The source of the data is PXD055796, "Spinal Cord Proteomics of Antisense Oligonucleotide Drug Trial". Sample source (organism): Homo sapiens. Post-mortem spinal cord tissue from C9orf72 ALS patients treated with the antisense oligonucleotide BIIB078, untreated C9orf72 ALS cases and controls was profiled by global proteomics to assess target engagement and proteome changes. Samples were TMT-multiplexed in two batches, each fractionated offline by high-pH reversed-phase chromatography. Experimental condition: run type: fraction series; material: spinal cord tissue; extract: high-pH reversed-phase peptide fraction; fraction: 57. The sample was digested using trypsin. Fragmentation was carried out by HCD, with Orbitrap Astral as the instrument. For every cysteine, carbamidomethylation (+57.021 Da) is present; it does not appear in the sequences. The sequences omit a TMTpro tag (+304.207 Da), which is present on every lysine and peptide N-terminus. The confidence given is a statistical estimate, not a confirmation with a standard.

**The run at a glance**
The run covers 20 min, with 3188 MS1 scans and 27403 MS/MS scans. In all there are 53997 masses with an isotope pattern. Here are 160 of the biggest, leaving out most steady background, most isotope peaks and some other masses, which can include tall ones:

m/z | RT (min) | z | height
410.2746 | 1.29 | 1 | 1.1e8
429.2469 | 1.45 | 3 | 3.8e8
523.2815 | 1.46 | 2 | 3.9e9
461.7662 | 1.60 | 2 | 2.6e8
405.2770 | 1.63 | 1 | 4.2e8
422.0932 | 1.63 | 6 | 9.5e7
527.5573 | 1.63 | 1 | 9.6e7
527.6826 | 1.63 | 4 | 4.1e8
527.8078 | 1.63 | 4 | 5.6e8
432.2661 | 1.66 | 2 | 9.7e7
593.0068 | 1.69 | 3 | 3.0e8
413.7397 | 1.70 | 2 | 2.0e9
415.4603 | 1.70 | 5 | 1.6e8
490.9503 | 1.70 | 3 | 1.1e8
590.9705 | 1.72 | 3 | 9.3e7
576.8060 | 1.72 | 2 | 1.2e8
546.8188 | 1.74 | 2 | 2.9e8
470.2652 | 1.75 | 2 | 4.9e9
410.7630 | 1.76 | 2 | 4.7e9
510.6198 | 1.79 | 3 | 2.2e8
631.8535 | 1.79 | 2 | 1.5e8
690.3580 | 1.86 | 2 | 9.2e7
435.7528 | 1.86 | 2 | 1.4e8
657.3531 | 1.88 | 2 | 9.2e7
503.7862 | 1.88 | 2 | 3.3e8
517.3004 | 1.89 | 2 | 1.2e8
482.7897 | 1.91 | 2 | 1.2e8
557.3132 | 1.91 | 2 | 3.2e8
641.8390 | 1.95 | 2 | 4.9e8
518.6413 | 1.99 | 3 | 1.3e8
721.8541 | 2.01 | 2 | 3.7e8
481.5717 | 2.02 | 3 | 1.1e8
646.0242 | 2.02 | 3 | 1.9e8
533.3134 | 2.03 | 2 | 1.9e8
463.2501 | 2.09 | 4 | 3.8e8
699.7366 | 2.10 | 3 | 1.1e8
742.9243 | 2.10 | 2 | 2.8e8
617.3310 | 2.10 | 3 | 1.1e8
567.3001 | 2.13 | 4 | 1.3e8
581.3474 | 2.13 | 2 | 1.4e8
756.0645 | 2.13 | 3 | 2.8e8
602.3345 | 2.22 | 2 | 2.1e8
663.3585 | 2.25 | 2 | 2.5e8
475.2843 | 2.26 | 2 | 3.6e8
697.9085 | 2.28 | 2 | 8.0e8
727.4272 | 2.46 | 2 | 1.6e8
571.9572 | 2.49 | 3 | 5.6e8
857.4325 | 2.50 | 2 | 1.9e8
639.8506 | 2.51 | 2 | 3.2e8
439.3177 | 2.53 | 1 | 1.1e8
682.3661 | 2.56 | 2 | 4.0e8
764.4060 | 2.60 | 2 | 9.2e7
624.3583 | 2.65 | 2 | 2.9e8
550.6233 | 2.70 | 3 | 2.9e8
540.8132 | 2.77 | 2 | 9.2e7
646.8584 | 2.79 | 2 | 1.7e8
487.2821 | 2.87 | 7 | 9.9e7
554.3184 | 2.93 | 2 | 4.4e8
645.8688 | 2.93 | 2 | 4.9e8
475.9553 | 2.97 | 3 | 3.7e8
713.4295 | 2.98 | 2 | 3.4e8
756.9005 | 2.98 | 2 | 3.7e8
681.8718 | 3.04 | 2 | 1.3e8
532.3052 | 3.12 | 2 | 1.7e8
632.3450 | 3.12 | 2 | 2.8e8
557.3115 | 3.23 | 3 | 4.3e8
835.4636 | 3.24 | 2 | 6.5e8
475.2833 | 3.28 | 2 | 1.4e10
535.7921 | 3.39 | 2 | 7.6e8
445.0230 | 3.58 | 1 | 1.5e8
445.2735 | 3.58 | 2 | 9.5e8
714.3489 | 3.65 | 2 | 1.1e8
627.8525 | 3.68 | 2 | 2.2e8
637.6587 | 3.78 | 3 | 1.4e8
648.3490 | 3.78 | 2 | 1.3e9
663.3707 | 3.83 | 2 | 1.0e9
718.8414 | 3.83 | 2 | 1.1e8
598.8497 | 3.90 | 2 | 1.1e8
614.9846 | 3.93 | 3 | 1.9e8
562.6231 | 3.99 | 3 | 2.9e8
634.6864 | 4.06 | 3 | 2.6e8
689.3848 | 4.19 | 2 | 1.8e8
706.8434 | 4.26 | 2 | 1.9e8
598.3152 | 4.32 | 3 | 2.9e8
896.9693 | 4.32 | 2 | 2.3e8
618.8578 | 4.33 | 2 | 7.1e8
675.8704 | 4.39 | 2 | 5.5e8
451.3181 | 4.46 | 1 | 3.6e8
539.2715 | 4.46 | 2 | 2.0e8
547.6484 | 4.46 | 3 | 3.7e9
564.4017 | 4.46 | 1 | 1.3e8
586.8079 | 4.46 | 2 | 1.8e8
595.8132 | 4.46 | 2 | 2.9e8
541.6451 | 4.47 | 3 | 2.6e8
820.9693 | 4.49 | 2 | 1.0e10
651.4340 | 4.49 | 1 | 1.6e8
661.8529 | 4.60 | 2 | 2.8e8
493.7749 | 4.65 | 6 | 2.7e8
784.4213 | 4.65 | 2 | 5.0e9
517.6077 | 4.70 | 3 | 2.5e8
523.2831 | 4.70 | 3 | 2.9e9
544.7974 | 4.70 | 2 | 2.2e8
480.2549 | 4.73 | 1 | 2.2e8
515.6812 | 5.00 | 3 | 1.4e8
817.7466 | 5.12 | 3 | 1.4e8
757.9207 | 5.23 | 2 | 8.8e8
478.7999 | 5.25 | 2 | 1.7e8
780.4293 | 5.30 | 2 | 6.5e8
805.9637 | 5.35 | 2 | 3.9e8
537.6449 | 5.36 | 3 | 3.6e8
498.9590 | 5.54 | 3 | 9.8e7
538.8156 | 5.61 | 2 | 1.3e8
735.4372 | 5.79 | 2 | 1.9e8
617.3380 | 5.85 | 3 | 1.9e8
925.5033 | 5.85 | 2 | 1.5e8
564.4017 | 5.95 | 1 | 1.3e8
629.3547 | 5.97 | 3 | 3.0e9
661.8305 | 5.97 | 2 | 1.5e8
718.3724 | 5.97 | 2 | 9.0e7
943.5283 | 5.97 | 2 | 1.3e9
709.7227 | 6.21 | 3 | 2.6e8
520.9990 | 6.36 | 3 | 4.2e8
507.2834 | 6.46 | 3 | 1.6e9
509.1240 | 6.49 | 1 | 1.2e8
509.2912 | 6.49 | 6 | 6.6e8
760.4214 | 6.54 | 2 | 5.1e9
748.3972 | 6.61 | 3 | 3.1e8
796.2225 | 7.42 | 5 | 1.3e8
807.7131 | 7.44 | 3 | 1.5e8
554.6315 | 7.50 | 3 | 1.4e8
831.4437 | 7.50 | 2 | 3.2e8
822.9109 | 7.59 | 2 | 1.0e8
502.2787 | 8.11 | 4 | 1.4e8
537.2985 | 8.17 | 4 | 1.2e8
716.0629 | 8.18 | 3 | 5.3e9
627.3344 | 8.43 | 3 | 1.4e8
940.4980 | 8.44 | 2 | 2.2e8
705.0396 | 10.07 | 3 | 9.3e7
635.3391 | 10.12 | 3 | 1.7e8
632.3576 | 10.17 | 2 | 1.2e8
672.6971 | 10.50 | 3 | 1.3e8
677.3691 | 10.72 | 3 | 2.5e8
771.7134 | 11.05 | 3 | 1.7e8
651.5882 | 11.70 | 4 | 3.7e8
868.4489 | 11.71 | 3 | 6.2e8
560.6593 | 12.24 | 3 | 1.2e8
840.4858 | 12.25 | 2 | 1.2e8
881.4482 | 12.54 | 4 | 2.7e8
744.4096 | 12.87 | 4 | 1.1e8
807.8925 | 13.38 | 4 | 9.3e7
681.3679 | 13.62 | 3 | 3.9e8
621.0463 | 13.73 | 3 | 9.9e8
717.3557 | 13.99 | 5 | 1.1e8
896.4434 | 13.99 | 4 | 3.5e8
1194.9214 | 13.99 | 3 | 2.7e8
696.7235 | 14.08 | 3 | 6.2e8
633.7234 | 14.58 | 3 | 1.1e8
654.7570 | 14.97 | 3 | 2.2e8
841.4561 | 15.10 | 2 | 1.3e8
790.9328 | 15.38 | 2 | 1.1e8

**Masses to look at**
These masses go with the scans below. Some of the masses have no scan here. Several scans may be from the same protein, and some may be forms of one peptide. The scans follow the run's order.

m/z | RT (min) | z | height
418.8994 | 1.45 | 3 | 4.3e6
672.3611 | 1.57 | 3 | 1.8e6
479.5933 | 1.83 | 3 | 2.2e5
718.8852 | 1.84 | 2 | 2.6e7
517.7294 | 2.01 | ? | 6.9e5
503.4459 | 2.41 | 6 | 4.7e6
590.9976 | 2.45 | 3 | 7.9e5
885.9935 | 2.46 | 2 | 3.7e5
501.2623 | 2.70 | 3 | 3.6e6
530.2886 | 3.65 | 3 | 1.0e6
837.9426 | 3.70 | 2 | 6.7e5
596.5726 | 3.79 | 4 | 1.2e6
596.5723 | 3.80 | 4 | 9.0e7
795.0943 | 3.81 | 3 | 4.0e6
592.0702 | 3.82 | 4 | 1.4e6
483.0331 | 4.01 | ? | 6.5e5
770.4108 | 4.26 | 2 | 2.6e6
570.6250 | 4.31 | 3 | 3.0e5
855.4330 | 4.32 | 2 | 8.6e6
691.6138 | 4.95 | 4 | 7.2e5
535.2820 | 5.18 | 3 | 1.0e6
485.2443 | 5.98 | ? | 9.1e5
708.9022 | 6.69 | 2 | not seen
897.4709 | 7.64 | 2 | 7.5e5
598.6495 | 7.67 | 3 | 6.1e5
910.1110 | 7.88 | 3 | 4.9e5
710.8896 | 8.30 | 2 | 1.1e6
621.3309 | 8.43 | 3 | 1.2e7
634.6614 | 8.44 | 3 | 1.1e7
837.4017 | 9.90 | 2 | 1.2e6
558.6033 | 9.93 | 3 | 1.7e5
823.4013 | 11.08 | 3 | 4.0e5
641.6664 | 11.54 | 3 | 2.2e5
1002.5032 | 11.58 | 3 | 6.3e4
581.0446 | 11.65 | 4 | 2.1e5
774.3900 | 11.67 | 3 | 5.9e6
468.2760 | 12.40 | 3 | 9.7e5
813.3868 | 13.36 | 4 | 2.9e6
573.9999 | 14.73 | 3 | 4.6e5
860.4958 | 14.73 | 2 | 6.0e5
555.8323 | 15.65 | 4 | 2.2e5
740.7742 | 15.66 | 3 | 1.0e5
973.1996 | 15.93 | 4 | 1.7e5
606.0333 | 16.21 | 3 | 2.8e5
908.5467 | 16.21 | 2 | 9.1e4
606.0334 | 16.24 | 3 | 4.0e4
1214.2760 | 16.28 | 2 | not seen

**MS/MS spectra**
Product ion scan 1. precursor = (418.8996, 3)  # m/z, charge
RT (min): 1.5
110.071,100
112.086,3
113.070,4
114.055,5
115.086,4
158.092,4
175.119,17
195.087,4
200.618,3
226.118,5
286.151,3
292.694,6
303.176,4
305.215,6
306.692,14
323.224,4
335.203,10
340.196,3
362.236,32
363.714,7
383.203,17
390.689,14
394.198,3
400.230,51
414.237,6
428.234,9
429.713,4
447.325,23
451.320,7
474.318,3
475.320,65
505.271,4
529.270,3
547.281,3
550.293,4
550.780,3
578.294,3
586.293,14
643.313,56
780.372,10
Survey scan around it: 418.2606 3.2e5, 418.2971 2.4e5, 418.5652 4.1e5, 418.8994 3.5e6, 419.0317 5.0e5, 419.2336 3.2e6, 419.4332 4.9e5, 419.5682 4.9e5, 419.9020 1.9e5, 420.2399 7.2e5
Best hit: GLHGGEPGAR
Posterior probability: 0.99
Ions assigned: 110.071 imm. H, 112.086 imm. R-NH3, 158.092 y1-NH3, 175.119 y1, 195.087 internal-HG, 200.618 y4^2, 226.118 internal-PGA, 286.151 y3-NH3, 303.176 y3, 305.215 tag ion, 306.692 b3^2, 335.203 b4^2, 362.236 b1, 363.714 b5^2, 383.203 y4-NH3, 390.689 y8^2, 400.230 y4, 428.234 b6^2, 447.325 a2, 475.320 b2, 505.271 b8^2, 529.270 y5, 586.293 y6, 643.313 y7, 780.372 y8

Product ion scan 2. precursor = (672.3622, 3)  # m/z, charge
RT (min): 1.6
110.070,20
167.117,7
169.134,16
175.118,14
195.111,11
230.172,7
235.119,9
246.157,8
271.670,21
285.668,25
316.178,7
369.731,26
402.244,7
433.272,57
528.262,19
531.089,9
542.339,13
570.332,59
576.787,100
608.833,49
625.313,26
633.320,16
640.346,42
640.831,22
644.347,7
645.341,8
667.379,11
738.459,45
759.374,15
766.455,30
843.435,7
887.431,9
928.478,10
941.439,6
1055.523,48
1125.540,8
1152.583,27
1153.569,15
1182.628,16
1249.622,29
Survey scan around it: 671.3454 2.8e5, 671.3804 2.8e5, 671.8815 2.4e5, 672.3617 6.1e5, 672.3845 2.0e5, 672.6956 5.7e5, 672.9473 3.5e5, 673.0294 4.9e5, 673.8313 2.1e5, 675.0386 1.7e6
Best hit: QHPVPPPAQN[Deamidated]QNQVR
Posterior probability: 0.70
Competing matches: QHPVPPPAQNQN[Deamidated]QVR 0.25
Localization is not certain.
Ions assigned, assuming the first: 110.070 imm. H, 167.117 internal-PP-CO, 175.118 y1, 195.111 internal-PP, 235.119 internal-HP, 285.668 b2^2, 402.244 y3, 433.272 b1, 528.262 y9^2, 542.339 a2, 570.332 b2, 576.787 y10^2, 625.313 y11^2, 644.347 y5, 667.379 b3, 738.459 a4, 759.374 y6, 766.455 b4, 887.431 y7, 941.439 y8-NH3, 1055.523 y9, 1152.583 y10, 1249.622 y11

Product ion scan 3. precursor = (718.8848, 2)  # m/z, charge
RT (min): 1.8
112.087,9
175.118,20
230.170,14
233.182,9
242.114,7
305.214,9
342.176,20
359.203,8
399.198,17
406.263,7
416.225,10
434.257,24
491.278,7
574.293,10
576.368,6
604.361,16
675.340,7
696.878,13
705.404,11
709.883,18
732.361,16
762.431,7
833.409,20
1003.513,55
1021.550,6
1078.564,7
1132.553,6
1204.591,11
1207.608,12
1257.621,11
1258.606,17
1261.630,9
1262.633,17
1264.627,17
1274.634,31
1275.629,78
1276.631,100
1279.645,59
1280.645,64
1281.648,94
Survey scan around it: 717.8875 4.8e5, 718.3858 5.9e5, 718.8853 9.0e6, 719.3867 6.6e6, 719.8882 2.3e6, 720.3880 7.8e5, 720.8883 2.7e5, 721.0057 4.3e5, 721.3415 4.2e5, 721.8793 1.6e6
Best hit: EGLTGTGTGPSR
Posterior probability: 0.99
Ions assigned: 112.087 imm. R-NH3, 175.118 y1, 242.114 internal-GPS, 305.214 tag ion, 342.176 y3-NH3, 359.203 y3, 399.198 y4-NH3, 406.263 a1, 416.225 y4, 434.257 b1, 491.278 b2, 574.293 y6, 576.368 a3, 604.361 b3, 675.340 y7, 705.404 b4, 709.883 p-H2O^2, 732.361 y8, 762.431 b5, 833.409 y9, 1003.513 y11, 1021.550 b8, 1078.564 b9

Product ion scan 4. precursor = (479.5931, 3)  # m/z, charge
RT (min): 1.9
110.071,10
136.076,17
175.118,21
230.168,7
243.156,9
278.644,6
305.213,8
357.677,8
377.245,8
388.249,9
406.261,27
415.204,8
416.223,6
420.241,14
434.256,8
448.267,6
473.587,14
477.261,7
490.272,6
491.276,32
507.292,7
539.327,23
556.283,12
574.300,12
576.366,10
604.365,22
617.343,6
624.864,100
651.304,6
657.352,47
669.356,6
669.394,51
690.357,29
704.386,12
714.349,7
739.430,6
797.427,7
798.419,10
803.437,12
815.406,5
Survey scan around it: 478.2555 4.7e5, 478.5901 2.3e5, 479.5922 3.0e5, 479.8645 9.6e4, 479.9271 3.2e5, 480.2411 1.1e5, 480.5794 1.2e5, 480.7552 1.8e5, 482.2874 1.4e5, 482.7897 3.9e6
Same neutral mass as scan 3, at another charge and at about the same time. Recurring here: scan 3's b1, b2, b3, y1, y4 and y6.
Best hit: EGLTGTGTGPSR
Posterior probability: 0.99
Ions assigned: 175.118 y1, 278.644 y6-H2O^2, 305.213 tag ion, 357.677 y8-H2O^2, 406.261 a1, 416.223 y4, 434.256 b1, 473.587 p-H2O^3, 491.276 b2, 556.283 y6-H2O, 574.300 y6, 576.366 a3, 604.365 b3, 714.349 y8-H2O, 815.406 y9-H2O

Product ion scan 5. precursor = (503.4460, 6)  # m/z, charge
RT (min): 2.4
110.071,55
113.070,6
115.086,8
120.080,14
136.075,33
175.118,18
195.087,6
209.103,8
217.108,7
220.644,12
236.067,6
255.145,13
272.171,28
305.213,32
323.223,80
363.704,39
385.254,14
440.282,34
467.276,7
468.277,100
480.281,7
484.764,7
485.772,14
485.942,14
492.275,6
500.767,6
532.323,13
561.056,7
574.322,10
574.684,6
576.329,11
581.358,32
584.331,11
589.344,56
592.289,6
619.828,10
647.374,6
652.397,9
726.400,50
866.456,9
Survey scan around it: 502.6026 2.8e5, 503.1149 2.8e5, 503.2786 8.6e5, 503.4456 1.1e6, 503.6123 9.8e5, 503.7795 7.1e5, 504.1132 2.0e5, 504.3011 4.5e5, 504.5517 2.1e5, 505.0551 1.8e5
Best hit: unknown

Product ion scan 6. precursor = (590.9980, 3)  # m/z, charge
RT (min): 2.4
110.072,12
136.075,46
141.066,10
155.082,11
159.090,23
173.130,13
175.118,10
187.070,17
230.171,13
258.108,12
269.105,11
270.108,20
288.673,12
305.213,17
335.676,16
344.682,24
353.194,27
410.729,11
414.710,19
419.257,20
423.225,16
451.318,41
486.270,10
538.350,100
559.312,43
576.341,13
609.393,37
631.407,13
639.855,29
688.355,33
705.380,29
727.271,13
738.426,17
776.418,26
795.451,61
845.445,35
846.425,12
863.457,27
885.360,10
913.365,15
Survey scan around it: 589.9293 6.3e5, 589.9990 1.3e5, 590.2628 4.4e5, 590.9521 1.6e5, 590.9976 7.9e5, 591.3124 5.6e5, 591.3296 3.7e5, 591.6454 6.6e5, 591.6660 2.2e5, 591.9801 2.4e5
Best hit: NR[Deamidated]EASLGEASK
Posterior probability: 0.90
Ions assigned: 187.070 internal-GE, 258.108 internal-GEA, 288.673 b2^2, 305.213 tag ion, 344.682 b3-NH3^2, 353.194 b3^2, 419.257 b1, 423.225 b5-H2O^2, 451.318 y1, 538.350 y2, 559.312 b2-NH3, 576.341 b2, 609.393 y3, 688.355 b3-NH3, 705.380 b3, 738.426 y4, 776.418 b4, 795.451 y5, 845.445 b5-H2O, 846.425 b5-NH3, 863.457 b5

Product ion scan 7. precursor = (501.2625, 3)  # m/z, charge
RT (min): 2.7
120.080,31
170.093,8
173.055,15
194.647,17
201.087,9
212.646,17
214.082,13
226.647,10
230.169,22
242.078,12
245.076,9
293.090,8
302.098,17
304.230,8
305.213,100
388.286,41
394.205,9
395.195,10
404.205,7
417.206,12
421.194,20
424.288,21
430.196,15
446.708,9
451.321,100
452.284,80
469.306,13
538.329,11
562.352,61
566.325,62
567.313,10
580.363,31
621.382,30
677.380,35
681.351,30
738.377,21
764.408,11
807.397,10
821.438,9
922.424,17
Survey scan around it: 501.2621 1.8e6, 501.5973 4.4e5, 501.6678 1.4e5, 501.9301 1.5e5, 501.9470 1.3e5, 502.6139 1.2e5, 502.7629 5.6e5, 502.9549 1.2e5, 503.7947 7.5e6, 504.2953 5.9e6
Best hit: FNDGSD[Dehydrated]EK
Posterior probability: 0.60
Competing matches: FNDGS[Dehydrated]DEK 0.20; FNDGSDE[Dehydrated]K 0.10
Localization is not certain.
Ions assigned, assuming the first: 120.080 imm. F, 173.055 internal-DG, 242.078 internal-GSD[Dehydrated], 305.213 tag ion, 424.288 a1, 451.321 y1, 452.284 b1, 538.329 a2, 562.352 y2-H2O, 566.325 b2, 580.363 y2, 677.380 y3, 681.351 b3, 738.377 b4, 764.408 y4, 807.397 b5-H2O, 821.438 y5, 922.424 b6

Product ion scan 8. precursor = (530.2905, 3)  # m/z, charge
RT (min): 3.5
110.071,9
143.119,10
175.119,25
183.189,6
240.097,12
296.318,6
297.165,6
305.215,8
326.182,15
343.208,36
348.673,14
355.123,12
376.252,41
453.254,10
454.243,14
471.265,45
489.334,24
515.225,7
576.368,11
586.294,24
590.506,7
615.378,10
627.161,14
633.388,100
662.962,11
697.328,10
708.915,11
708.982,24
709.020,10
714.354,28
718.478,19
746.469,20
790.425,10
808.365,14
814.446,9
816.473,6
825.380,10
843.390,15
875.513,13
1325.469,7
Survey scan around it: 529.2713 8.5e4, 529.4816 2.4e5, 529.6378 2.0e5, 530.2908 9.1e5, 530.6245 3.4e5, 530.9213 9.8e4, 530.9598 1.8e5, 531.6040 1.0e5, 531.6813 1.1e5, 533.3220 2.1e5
Best hit: AISGLEQDQPAR
Posterior probability: 0.99
Ions assigned: 175.119 y1, 305.215 tag ion, 326.182 y3-NH3, 343.208 y3, 348.673 y6-H2O^2, 376.252 b1, 453.254 y4-H2O, 454.243 y4-NH3, 471.265 y4, 489.334 b2, 576.368 b3, 586.294 y5, 615.378 b4-H2O, 633.388 b4, 697.328 y6-NH3, 714.354 y6, 718.478 a5, 746.469 b5, 825.380 y7-H2O, 843.390 y7, 875.513 b6

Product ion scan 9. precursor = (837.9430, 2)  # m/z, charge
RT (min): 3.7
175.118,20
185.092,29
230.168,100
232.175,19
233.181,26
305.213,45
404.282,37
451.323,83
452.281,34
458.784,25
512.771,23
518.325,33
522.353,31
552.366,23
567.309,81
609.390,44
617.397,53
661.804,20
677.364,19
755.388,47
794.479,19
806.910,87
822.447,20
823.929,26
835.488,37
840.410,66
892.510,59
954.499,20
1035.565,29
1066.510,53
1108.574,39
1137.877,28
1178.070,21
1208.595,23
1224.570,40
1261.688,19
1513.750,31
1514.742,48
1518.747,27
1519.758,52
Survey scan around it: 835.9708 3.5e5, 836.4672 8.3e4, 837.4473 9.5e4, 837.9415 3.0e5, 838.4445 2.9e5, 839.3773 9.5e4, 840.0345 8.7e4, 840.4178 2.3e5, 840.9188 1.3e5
Best hit: FDESGPESAK
Posterior probability: 0.99
Ions assigned: 305.213 tag ion, 451.323 y1, 452.281 b1, 522.353 y2, 567.309 b2, 609.390 y3, 835.488 y5, 840.410 b5, 892.510 y6, 1066.510 b7, 1108.574 y8, 1224.570 b9

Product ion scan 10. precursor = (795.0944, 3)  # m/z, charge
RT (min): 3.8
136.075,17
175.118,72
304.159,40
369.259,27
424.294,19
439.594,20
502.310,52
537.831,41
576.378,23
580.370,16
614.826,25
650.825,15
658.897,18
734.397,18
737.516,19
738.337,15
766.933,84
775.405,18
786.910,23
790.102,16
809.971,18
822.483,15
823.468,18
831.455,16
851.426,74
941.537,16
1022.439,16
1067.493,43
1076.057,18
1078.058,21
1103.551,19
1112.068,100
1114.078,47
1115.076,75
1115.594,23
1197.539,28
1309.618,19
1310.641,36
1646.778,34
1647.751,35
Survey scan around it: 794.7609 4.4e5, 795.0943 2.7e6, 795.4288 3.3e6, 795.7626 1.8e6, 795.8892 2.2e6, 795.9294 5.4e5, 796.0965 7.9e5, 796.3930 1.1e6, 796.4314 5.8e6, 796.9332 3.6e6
Best hit: KHEAIETDIAAYEER
Posterior probability: 0.99
Ions assigned: 136.075 imm. Y, 175.118 y1, 304.159 y2, 369.259 b1^2, 502.310 b3^2, 537.831 b4^2, 658.897 b6^2, 737.516 b1, 738.337 y6, 766.933 b8^2, 823.468 b9^2, 851.426 y7, 1067.493 y9, 1309.618 y11, 1646.778 y14

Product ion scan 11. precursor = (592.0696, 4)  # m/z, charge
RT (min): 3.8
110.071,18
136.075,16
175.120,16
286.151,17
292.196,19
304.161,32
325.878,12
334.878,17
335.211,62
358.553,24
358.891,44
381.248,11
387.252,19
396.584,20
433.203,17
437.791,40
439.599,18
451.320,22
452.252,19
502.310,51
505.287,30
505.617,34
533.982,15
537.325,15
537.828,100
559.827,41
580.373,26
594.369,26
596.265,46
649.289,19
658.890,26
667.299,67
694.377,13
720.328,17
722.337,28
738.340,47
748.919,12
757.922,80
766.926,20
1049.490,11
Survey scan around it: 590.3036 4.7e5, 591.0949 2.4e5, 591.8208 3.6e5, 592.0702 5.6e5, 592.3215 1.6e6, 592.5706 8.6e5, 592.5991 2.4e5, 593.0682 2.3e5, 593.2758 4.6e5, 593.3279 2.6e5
Best hit: unidentified

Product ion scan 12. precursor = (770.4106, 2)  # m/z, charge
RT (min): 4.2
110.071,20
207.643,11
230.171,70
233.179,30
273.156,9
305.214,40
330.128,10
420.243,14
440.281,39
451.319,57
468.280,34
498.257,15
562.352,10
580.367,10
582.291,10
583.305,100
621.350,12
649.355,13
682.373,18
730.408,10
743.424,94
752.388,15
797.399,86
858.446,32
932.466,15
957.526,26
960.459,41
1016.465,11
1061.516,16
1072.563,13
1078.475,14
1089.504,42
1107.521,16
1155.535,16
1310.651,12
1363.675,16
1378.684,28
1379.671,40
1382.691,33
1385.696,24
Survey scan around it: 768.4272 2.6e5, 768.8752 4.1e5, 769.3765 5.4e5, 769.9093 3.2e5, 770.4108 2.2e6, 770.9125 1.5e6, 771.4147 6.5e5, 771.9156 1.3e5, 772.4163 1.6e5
Best hit: DEFTYEK
Posterior probability: 0.30
Ions assigned: 305.214 tag ion, 420.243 b1, 451.319 y1, 562.352 y2-H2O, 580.367 y2, 743.424 y3, 797.399 b4, 932.466 a5, 960.459 b5, 1061.516 a6, 1089.504 b6

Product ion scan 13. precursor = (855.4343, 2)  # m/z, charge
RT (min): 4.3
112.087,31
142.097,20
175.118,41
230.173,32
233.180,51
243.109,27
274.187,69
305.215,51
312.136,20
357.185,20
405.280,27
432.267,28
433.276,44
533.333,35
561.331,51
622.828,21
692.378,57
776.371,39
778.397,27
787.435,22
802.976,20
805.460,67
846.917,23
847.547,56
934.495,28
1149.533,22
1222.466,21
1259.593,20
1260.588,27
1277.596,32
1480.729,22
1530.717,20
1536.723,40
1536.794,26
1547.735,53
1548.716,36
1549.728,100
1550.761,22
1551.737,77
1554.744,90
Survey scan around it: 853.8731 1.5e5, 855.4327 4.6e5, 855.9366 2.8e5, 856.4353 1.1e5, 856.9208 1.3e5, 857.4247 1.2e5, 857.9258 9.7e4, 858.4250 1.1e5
Best hit: QQMLENQMEVR
Posterior probability: 0.99
Ions assigned: 112.087 imm. R-NH3, 175.118 y1, 274.187 y2, 305.215 tag ion, 405.280 a1, 433.276 b1, 533.333 a2, 561.331 b2, 692.378 b3, 776.371 y6, 787.435 b4-H2O, 805.460 b4, 846.917 p-NH3^2, 934.495 b5, 1149.533 y9, 1259.593 y10-H2O, 1260.588 y10-NH3, 1277.596 y10

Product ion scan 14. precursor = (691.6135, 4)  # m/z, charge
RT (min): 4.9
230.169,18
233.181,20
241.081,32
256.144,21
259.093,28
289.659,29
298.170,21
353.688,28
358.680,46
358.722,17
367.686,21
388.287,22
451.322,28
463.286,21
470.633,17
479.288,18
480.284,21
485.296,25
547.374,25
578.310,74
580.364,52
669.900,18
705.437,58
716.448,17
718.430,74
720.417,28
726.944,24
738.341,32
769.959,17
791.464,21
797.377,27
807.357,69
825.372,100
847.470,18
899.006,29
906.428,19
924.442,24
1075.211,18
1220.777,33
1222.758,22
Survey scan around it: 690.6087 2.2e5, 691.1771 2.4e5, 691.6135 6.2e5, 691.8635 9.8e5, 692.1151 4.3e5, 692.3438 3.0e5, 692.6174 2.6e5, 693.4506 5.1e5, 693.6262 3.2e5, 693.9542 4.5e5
Best hit: SADCSVEEEPWKREK selected as M+1
Posterior probability: 0.90
Ions assigned: 451.322 y1, 463.286 b2, 578.310 b3, 580.364 y2, 738.341 b4, 797.377 a5, 807.357 b5-H2O, 825.372 b5, 906.428 b6-H2O, 924.442 b6

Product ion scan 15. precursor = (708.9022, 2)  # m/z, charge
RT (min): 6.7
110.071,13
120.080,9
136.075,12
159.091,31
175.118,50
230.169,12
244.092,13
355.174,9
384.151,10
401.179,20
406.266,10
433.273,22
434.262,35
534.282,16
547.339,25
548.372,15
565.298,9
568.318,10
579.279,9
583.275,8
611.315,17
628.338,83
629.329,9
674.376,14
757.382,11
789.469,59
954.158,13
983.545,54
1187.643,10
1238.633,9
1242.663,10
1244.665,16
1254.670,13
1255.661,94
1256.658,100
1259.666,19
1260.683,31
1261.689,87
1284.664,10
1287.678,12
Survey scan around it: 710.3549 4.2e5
Best hit: ELLEPLNER
Posterior probability: 0.99
Ions assigned: 175.118 y1, 401.179 y3-NH3, 406.266 a1, 434.262 b1, 547.339 b2, 611.315 y5-NH3, 628.338 y5, 757.382 y6, 789.469 b4, 983.545 y8

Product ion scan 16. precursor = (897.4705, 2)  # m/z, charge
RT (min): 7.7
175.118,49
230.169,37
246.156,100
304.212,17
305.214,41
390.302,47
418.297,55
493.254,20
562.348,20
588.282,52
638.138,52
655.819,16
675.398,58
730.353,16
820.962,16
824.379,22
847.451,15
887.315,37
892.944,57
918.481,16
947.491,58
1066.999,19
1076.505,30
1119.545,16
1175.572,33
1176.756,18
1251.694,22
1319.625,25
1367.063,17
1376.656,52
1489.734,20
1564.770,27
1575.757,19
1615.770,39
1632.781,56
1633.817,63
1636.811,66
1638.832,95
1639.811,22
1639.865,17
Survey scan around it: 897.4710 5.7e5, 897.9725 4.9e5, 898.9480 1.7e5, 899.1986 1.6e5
Best hit: LGAEGDCSVLLEAR
Posterior probability: 0.90
Ions assigned: 175.118 y1, 246.156 y2, 305.214 tag ion, 390.302 a1, 418.297 b1, 675.398 b4, 847.451 b6, 947.491 y8, 1076.505 b8-H2O, 1119.545 y10, 1175.572 b9-H2O, 1319.625 y12, 1376.656 y13

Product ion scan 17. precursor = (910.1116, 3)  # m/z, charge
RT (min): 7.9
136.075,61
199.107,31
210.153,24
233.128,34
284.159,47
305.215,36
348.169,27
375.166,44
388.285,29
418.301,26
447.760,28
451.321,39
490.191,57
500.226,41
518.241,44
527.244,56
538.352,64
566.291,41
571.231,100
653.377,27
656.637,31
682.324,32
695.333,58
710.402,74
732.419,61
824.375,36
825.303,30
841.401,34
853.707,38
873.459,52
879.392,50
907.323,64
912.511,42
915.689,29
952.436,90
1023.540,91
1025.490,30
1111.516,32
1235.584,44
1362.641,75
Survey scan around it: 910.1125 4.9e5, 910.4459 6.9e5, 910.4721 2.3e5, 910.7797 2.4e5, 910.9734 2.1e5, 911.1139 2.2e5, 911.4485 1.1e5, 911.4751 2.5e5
Best hit: TCEEQTLSIPYNDYGDSK
Posterior probability: 0.99
Ions assigned: 136.075 imm. Y, 305.215 tag ion, 375.166 internal-PYN, 451.321 y1, 490.191 internal-PYND, 538.352 y2, 566.291 b2, 653.377 y3, 695.333 b3, 710.402 y4, 824.375 b4, 873.459 y5, 952.436 b5, 1235.584 b8-H2O, 1362.641 y9

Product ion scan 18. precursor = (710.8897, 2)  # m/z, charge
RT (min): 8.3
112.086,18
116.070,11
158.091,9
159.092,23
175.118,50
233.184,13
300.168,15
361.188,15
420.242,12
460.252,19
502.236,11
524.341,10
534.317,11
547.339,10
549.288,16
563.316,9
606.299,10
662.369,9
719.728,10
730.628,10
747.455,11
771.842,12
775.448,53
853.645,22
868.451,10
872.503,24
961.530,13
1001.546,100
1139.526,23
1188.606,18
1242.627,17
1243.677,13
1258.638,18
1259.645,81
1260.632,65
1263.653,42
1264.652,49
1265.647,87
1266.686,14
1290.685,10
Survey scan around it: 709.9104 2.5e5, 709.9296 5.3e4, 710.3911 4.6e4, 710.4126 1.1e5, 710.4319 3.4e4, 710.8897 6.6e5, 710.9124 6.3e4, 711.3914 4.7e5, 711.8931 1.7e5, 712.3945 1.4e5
Best hit: DEILWVGER
Posterior probability: 0.99
Ions assigned: 112.086 imm. R-NH3, 158.091 y1-NH3, 159.092 imm. W, 175.118 y1, 361.188 y3, 420.242 b1, 460.252 y4, 549.288 b2, 662.369 b3, 747.455 a4, 775.448 b4, 872.503 y7, 961.530 b5, 1001.546 y8

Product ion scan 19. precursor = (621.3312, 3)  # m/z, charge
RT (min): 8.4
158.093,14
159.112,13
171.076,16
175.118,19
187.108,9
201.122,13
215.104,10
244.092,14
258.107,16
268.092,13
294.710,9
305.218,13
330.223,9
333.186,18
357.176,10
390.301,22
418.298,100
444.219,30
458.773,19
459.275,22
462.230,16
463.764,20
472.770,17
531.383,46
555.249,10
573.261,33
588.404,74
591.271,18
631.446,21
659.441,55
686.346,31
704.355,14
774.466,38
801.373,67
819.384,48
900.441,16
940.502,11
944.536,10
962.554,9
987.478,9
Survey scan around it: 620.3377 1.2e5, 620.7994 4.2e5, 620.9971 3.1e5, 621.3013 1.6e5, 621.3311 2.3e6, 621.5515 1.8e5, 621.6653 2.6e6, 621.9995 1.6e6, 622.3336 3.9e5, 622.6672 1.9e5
Best hit: no confident match

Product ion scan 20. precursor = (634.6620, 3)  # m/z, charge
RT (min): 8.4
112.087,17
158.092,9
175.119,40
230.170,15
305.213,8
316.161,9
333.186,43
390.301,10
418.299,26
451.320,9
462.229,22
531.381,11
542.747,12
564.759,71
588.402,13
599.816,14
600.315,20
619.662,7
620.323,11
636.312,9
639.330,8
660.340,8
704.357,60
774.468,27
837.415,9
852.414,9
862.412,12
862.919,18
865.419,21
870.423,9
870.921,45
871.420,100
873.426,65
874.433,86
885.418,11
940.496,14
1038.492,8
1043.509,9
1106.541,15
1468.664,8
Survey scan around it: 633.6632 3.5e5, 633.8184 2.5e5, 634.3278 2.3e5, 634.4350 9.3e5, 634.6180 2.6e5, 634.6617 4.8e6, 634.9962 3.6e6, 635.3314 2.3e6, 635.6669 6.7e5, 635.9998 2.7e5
Best hit: ILGADTSVDLEETGR plus a sodium ion in place of a proton (+21.982 Da), site not determined
Posterior probability: 0.90
Ions assigned: 112.087 imm. R-NH3, 158.092 y1-NH3, 175.119 y1, 305.213 tag ion, 316.161 y3-NH3, 333.186 y3, 390.301 a1, 418.299 b1, 462.229 y4, 531.381 b2, 564.759 y10^2, 588.402 b3, 704.357 y6, 774.468 b5

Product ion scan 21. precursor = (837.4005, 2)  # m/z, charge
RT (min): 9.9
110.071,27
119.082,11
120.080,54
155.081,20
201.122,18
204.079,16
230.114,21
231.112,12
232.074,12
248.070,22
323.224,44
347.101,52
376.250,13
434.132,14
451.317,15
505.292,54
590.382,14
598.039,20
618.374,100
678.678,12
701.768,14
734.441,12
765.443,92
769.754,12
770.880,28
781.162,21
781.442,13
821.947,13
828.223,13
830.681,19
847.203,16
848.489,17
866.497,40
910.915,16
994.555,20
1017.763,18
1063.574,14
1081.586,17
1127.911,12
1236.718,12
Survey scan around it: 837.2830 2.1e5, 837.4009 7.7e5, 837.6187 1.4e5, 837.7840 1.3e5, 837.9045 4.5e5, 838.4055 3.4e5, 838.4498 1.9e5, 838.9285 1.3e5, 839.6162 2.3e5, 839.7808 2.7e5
Best hit: AELFTQSCADLD
Posterior probability: 0.99
Ions assigned: 120.080 imm. F, 204.079 internal-CA-CO, 230.114 internal-TQ, 232.074 internal-CA, 248.070 internal-SC, 347.101 internal-CAD, 376.250 b1, 434.132 internal-SCAD, 505.292 b2, 590.382 a3, 618.374 b3, 765.443 b4, 848.489 b5-H2O, 866.497 b5, 994.555 b6, 1063.574 b7-H2O, 1081.586 b7

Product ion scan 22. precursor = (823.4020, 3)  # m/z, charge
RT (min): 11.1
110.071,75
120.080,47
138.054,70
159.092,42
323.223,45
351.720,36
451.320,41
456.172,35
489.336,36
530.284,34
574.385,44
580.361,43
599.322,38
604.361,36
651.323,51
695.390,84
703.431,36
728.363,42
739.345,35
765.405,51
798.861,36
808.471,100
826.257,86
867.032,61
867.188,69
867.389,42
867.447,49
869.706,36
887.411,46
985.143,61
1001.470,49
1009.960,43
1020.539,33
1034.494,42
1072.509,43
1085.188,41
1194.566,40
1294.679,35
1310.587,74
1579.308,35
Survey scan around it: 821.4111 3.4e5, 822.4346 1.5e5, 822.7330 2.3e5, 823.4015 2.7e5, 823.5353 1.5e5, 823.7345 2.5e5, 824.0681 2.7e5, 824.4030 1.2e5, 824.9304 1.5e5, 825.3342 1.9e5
Best hit: M[Oxidation]FSEADACELWIDEK
Posterior probability: 0.98
Ions assigned: 120.080 imm. F, 159.092 imm. W, 451.320 y1, 580.361 y2, 599.322 b2, 695.390 y3, 808.471 y4, 1001.470 b6, 1072.509 b7

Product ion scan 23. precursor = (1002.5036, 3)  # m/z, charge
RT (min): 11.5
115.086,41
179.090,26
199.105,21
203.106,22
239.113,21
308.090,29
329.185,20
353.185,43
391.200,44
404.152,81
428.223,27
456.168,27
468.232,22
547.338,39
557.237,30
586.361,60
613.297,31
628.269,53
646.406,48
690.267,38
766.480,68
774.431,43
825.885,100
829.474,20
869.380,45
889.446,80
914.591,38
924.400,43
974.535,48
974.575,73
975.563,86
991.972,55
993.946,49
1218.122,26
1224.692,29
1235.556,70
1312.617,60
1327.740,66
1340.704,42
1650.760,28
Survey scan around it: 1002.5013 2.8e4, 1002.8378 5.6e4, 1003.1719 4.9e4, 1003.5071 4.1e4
Best hit: LLDSLEPPGEPGPSTNIPENDTVD[Dehydrated]GR
Posterior probability: 0.20
Competing matches: LLDSLEPPGEPGPST[Dehydrated]NIPENDTVDGR 0.05; LLDSLEPPGEPGPSTNIPENDT[Dehydrated]VDGR 0.05
Localization is not certain.
Ions assigned, assuming the first: 428.223 y4, 456.168 internal-PEND, 646.406 b3, 825.885 y16^2, 975.563 b6, 1312.617 y12, 1650.760 y16

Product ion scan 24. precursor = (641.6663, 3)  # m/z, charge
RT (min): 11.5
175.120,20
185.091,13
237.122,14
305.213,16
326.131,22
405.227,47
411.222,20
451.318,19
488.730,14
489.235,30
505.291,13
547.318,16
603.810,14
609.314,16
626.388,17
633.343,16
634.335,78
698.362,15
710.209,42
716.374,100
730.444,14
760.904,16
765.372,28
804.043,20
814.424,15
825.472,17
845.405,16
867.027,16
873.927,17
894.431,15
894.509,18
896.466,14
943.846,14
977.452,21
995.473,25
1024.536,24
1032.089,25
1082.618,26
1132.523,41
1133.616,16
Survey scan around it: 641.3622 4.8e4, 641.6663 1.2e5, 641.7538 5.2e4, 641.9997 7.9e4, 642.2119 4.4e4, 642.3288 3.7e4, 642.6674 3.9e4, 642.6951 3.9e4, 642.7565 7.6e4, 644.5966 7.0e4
Best hit: unidentified

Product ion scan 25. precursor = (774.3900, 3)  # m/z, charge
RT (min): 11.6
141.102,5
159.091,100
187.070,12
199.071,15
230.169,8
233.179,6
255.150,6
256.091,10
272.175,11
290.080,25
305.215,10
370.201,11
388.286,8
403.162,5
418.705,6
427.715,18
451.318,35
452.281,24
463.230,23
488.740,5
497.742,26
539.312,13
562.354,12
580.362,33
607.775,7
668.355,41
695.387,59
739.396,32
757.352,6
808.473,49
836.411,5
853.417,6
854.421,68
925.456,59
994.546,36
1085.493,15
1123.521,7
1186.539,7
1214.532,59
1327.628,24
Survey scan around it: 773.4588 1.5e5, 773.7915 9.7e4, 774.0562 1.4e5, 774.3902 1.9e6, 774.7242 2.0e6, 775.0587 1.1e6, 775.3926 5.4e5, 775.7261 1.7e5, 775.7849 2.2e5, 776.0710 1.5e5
Compared with scan 22, this peptide measures about 147.04 Da lighter. Shared peaks include scan 22's y1, y2, y3 and y4. Moved by the same mass: that scan's b2 to 452.281 (b1 here), b6 to 854.421 (b5 here), b7 to 925.456 (b6 here).
Best hit: FSEADACELWIDEK
Posterior probability: 0.99
Ions assigned: 159.091 imm. W, 187.070 internal-AD, 290.080 internal-CE, 305.215 tag ion, 403.162 internal-CEL, 451.318 y1, 452.281 b1, 539.312 b2, 562.354 y2-H2O, 580.362 y2, 668.355 b3, 695.387 y3, 739.396 b4, 808.473 y4, 836.411 b5-H2O, 854.421 b5, 925.456 b6, 994.546 y5, 1085.493 b7, 1186.539 a8, 1214.532 b8, 1327.628 b9

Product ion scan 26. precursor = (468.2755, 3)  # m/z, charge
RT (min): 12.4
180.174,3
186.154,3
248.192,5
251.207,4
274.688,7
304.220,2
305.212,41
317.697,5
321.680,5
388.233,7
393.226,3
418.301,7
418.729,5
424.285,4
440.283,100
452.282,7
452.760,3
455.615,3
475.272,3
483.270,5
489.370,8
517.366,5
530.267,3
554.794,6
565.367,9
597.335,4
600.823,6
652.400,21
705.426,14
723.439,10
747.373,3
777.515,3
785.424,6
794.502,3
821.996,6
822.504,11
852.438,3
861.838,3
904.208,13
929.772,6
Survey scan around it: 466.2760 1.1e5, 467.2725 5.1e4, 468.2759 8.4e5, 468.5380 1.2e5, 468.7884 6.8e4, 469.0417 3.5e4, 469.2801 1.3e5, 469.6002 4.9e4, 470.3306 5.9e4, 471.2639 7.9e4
Best hit: FIDASNK
Posterior probability: 0.90
Ions assigned: 305.212 tag ion, 317.697 y3-H2O^2, 424.285 a1, 452.282 b1, 565.367 b2, 652.400 y3, 705.426 y4-H2O, 723.439 y4

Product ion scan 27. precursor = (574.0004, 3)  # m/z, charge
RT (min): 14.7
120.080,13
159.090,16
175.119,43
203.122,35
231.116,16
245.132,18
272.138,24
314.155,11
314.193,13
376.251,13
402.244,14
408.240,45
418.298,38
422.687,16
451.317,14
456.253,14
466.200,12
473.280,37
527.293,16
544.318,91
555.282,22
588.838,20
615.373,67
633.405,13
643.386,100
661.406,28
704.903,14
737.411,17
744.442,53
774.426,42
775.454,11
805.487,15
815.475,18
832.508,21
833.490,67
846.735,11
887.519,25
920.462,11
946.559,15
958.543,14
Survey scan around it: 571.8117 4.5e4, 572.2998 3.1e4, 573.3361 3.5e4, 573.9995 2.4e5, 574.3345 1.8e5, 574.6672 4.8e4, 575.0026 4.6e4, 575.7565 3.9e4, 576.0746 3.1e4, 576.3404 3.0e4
Best hit: LGWTALMVAAINR
Posterior probability: 0.99
Ions assigned: 159.090 imm. W, 175.119 y1, 203.122 internal-MV-CO, 231.116 internal-MV, 245.132 internal-LM, 272.138 y2-NH3, 402.244 y3, 418.298 b1, 456.253 y4-NH3, 473.280 y4, 527.293 y5-NH3, 544.318 y5, 633.405 a3, 643.386 y6, 661.406 b3, 744.442 b4-H2O, 774.426 y7, 805.487 a5, 815.475 b5-H2O, 833.490 b5, 887.519 y8, 946.559 b6, 958.543 y9

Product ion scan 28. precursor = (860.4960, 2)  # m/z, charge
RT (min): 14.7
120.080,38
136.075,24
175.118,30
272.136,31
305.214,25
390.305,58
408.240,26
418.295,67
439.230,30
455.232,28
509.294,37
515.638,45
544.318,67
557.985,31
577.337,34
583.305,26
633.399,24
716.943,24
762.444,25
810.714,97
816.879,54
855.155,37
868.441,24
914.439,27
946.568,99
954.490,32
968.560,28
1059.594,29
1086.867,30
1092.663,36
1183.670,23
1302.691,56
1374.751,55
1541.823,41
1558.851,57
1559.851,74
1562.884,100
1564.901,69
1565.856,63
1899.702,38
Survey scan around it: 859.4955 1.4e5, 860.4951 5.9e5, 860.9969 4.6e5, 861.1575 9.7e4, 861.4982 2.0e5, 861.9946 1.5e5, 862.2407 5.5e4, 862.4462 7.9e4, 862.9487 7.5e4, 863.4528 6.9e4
The same neutral mass as scan 27, in a different charge state and at about the same time. The peaks in common include that scan's b1, b6, y1 and y5.
Best hit: LGWTALMVAAINR
Posterior probability: 0.99
Ions assigned: 175.118 y1, 272.136 y2-NH3, 305.214 tag ion, 390.305 a1, 418.295 b1, 544.318 y5, 633.399 a3, 762.444 b4, 946.568 b6, 1059.594 y10, 1302.691 y12

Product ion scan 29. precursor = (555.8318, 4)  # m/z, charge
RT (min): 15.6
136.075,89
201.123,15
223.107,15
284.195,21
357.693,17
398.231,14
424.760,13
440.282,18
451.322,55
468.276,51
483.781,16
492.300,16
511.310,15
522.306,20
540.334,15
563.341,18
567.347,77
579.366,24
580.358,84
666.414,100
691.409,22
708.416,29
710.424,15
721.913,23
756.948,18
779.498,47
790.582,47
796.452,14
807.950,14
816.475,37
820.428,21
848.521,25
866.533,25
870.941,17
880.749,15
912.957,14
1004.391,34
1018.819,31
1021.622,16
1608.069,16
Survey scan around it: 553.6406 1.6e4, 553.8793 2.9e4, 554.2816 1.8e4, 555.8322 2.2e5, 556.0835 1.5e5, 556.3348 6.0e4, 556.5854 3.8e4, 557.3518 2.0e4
Best hit: YVVLSYLGLLSQEK
Posterior probability: 0.99
Ions assigned: 136.075 imm. Y, 201.123 internal-LS, 284.195 internal-LGL, 398.231 y4^2, 440.282 a1, 451.322 y1, 468.276 b1, 511.310 y6^2, 563.341 y2-NH3, 567.347 b2, 580.358 y2, 666.414 b3, 708.416 y3, 779.498 b4, 848.521 b5-H2O, 866.533 b5, 1021.622 y6

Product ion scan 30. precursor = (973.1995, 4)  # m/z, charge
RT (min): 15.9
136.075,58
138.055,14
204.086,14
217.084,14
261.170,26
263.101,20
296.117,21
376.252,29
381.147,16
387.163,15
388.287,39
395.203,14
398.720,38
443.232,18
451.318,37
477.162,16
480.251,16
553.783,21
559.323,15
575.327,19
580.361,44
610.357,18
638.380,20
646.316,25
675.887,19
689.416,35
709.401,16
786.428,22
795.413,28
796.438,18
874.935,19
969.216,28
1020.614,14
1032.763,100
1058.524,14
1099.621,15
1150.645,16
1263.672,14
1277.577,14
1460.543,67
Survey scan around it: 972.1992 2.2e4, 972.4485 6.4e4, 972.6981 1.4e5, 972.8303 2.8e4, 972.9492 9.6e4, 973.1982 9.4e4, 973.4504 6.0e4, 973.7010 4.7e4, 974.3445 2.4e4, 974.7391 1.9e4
Best hit: AQQYYFDAAEAEAWMSEQELYMMSEEK selected as M+3
Posterior probability: 0.60
Ions assigned: 136.075 imm. Y, 376.252 b1, 387.163 internal-EAW, 398.720 y4^2, 451.318 y1, 477.162 internal-MSEE, 580.361 y2, 709.401 y3, 796.438 y4, 1058.524 y6

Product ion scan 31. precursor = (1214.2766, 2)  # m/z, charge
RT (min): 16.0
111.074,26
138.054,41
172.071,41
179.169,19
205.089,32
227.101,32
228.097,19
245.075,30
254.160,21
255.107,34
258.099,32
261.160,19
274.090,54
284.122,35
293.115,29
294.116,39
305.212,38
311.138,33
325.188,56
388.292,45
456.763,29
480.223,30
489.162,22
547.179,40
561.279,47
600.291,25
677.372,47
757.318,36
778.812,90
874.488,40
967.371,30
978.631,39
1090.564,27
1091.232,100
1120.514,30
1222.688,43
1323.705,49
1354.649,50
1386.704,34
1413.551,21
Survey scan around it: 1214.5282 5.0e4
Best hit: none found

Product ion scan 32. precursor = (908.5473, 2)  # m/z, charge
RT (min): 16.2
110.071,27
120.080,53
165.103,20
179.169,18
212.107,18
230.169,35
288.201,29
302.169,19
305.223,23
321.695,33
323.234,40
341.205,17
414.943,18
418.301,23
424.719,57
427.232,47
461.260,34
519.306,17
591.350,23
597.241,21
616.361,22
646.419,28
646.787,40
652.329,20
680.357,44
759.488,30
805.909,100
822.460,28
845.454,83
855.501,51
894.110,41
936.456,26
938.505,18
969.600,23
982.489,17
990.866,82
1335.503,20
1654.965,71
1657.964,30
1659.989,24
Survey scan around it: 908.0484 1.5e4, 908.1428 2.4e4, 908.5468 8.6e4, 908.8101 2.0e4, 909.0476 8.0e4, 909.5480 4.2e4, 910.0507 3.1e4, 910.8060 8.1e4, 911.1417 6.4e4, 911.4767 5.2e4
Best hit: ILDLVISCFK
Posterior probability: 0.90
Ions assigned: 120.080 imm. F, 418.301 b1, 646.419 b3, 759.488 b4, 845.454 y4

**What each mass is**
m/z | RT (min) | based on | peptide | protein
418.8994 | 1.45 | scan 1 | GLHGGEPGAR | OPLAH
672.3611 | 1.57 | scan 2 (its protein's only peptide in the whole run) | QHPVPPPAQN[Deamidated]QNQVR (site uncertain) | ZYX (rests on one peptide)
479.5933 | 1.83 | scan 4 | EGLTGTGTGPSR | DNAJB2
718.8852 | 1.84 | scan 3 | EGLTGTGTGPSR | DNAJB2
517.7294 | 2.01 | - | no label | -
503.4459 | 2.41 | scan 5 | no label | -
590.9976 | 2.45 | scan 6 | NR[Deamidated]EASLGEASK | SPTBN1
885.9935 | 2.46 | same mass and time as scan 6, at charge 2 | NR[Deamidated]EASLGEASK | SPTBN1
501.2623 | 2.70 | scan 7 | FNDGSD[Dehydrated]EK (site uncertain) | ATP5F1A
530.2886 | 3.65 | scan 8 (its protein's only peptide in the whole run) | AISGLEQDQPAR | ZPR1 (rests on one peptide)
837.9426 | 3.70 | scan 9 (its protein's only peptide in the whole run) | FDESGPESAK | MTMR10 (rests on one peptide)
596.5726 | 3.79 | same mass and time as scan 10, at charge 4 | KHEAIETDIAAYEER | SPTBN1
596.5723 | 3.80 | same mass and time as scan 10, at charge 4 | KHEAIETDIAAYEER | SPTBN1
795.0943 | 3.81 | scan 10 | KHEAIETDIAAYEER | SPTBN1
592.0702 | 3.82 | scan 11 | no label | -
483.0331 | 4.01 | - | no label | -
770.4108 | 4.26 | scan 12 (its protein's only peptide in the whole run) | DEFTYEK (only a guess) | RNF13, if the peptide is right (rests on one peptide)
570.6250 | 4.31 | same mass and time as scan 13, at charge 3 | QQMLENQMEVR | SPTBN1
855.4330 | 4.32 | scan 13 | QQMLENQMEVR | SPTBN1
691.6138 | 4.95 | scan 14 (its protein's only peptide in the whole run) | SADCSVEEEPWKREK selected as M+1 | SLC1A2 (rests on one peptide)
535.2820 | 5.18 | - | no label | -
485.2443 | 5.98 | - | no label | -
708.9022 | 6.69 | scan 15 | ELLEPLNER | SPTBN1
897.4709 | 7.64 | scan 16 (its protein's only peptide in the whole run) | LGAEGDCSVLLEAR | SYNJ2 (rests on one peptide)
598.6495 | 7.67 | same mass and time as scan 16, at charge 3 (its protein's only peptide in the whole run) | LGAEGDCSVLLEAR | SYNJ2 (rests on one peptide)
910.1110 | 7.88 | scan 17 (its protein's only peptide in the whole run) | TCEEQTLSIPYNDYGDSK | ASTN1 (rests on one peptide)
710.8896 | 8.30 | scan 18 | DEILWVGER | SPTBN1
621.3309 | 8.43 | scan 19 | no label | -
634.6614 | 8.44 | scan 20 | ILGADTSVDLEETGR plus a sodium ion in place of a proton (+21.982 Da), site not determined | ATP5F1A
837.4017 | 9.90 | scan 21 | AELFTQSCADLD | SPTBN1
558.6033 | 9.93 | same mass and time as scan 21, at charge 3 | AELFTQSCADLD | SPTBN1
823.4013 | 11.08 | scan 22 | M[Oxidation]FSEADACELWIDEK | SPTBN1
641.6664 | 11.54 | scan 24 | no label | -
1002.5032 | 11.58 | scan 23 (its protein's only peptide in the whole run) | LLDSLEPPGEPGPSTNIPENDTVD[Dehydrated]GR (only a guess) | TFG, if the peptide is right (rests on one peptide)
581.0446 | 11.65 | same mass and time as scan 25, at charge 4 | FSEADACELWIDEK | SPTBN1
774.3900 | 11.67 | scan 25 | FSEADACELWIDEK | SPTBN1
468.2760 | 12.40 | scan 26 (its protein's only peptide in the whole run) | FIDASNK | ANKS1A (rests on one peptide)
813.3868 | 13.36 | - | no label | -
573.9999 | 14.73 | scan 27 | LGWTALMVAAINR | CLPB
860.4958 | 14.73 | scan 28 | LGWTALMVAAINR | CLPB
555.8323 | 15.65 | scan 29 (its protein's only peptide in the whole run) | YVVLSYLGLLSQEK | BCL2L13 (rests on one peptide)
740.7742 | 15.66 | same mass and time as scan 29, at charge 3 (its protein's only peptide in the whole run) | YVVLSYLGLLSQEK | BCL2L13 (rests on one peptide)
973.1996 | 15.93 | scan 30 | AQQYYFDAAEAEAWMSEQELYMMSEEK selected as M+3 (uncertain) | SPTBN1, if the peptide is right
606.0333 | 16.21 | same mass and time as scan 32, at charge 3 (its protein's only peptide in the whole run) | ILDLVISCFK | HARS2 (rests on one peptide)
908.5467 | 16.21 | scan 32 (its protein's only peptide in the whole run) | ILDLVISCFK | HARS2 (rests on one peptide)
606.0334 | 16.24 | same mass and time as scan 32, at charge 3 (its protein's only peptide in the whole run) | ILDLVISCFK | HARS2 (rests on one peptide)
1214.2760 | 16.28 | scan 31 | no label | -

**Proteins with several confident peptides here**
- Scans 6, 10, 13, 15, 18, 21, 22 and 25: 8 peptides of Spectrin beta chain, non-erythrocytic 1 (SPTBN1, Q01082). These scans cover residues 463-477, 854-868, 1053-1063, 1382-1393, 1422-1432, 1469-1477 and 1496-1504 of its 2364 residues. Scan 30 may belong here too.
- Scans 7 and 20: 2 peptides of ATP synthase F(1) complex subunit alpha, mitochondrial (ATP5F1A, P25705). These scans cover residues 59-73 and 232-239 of its 553 residues.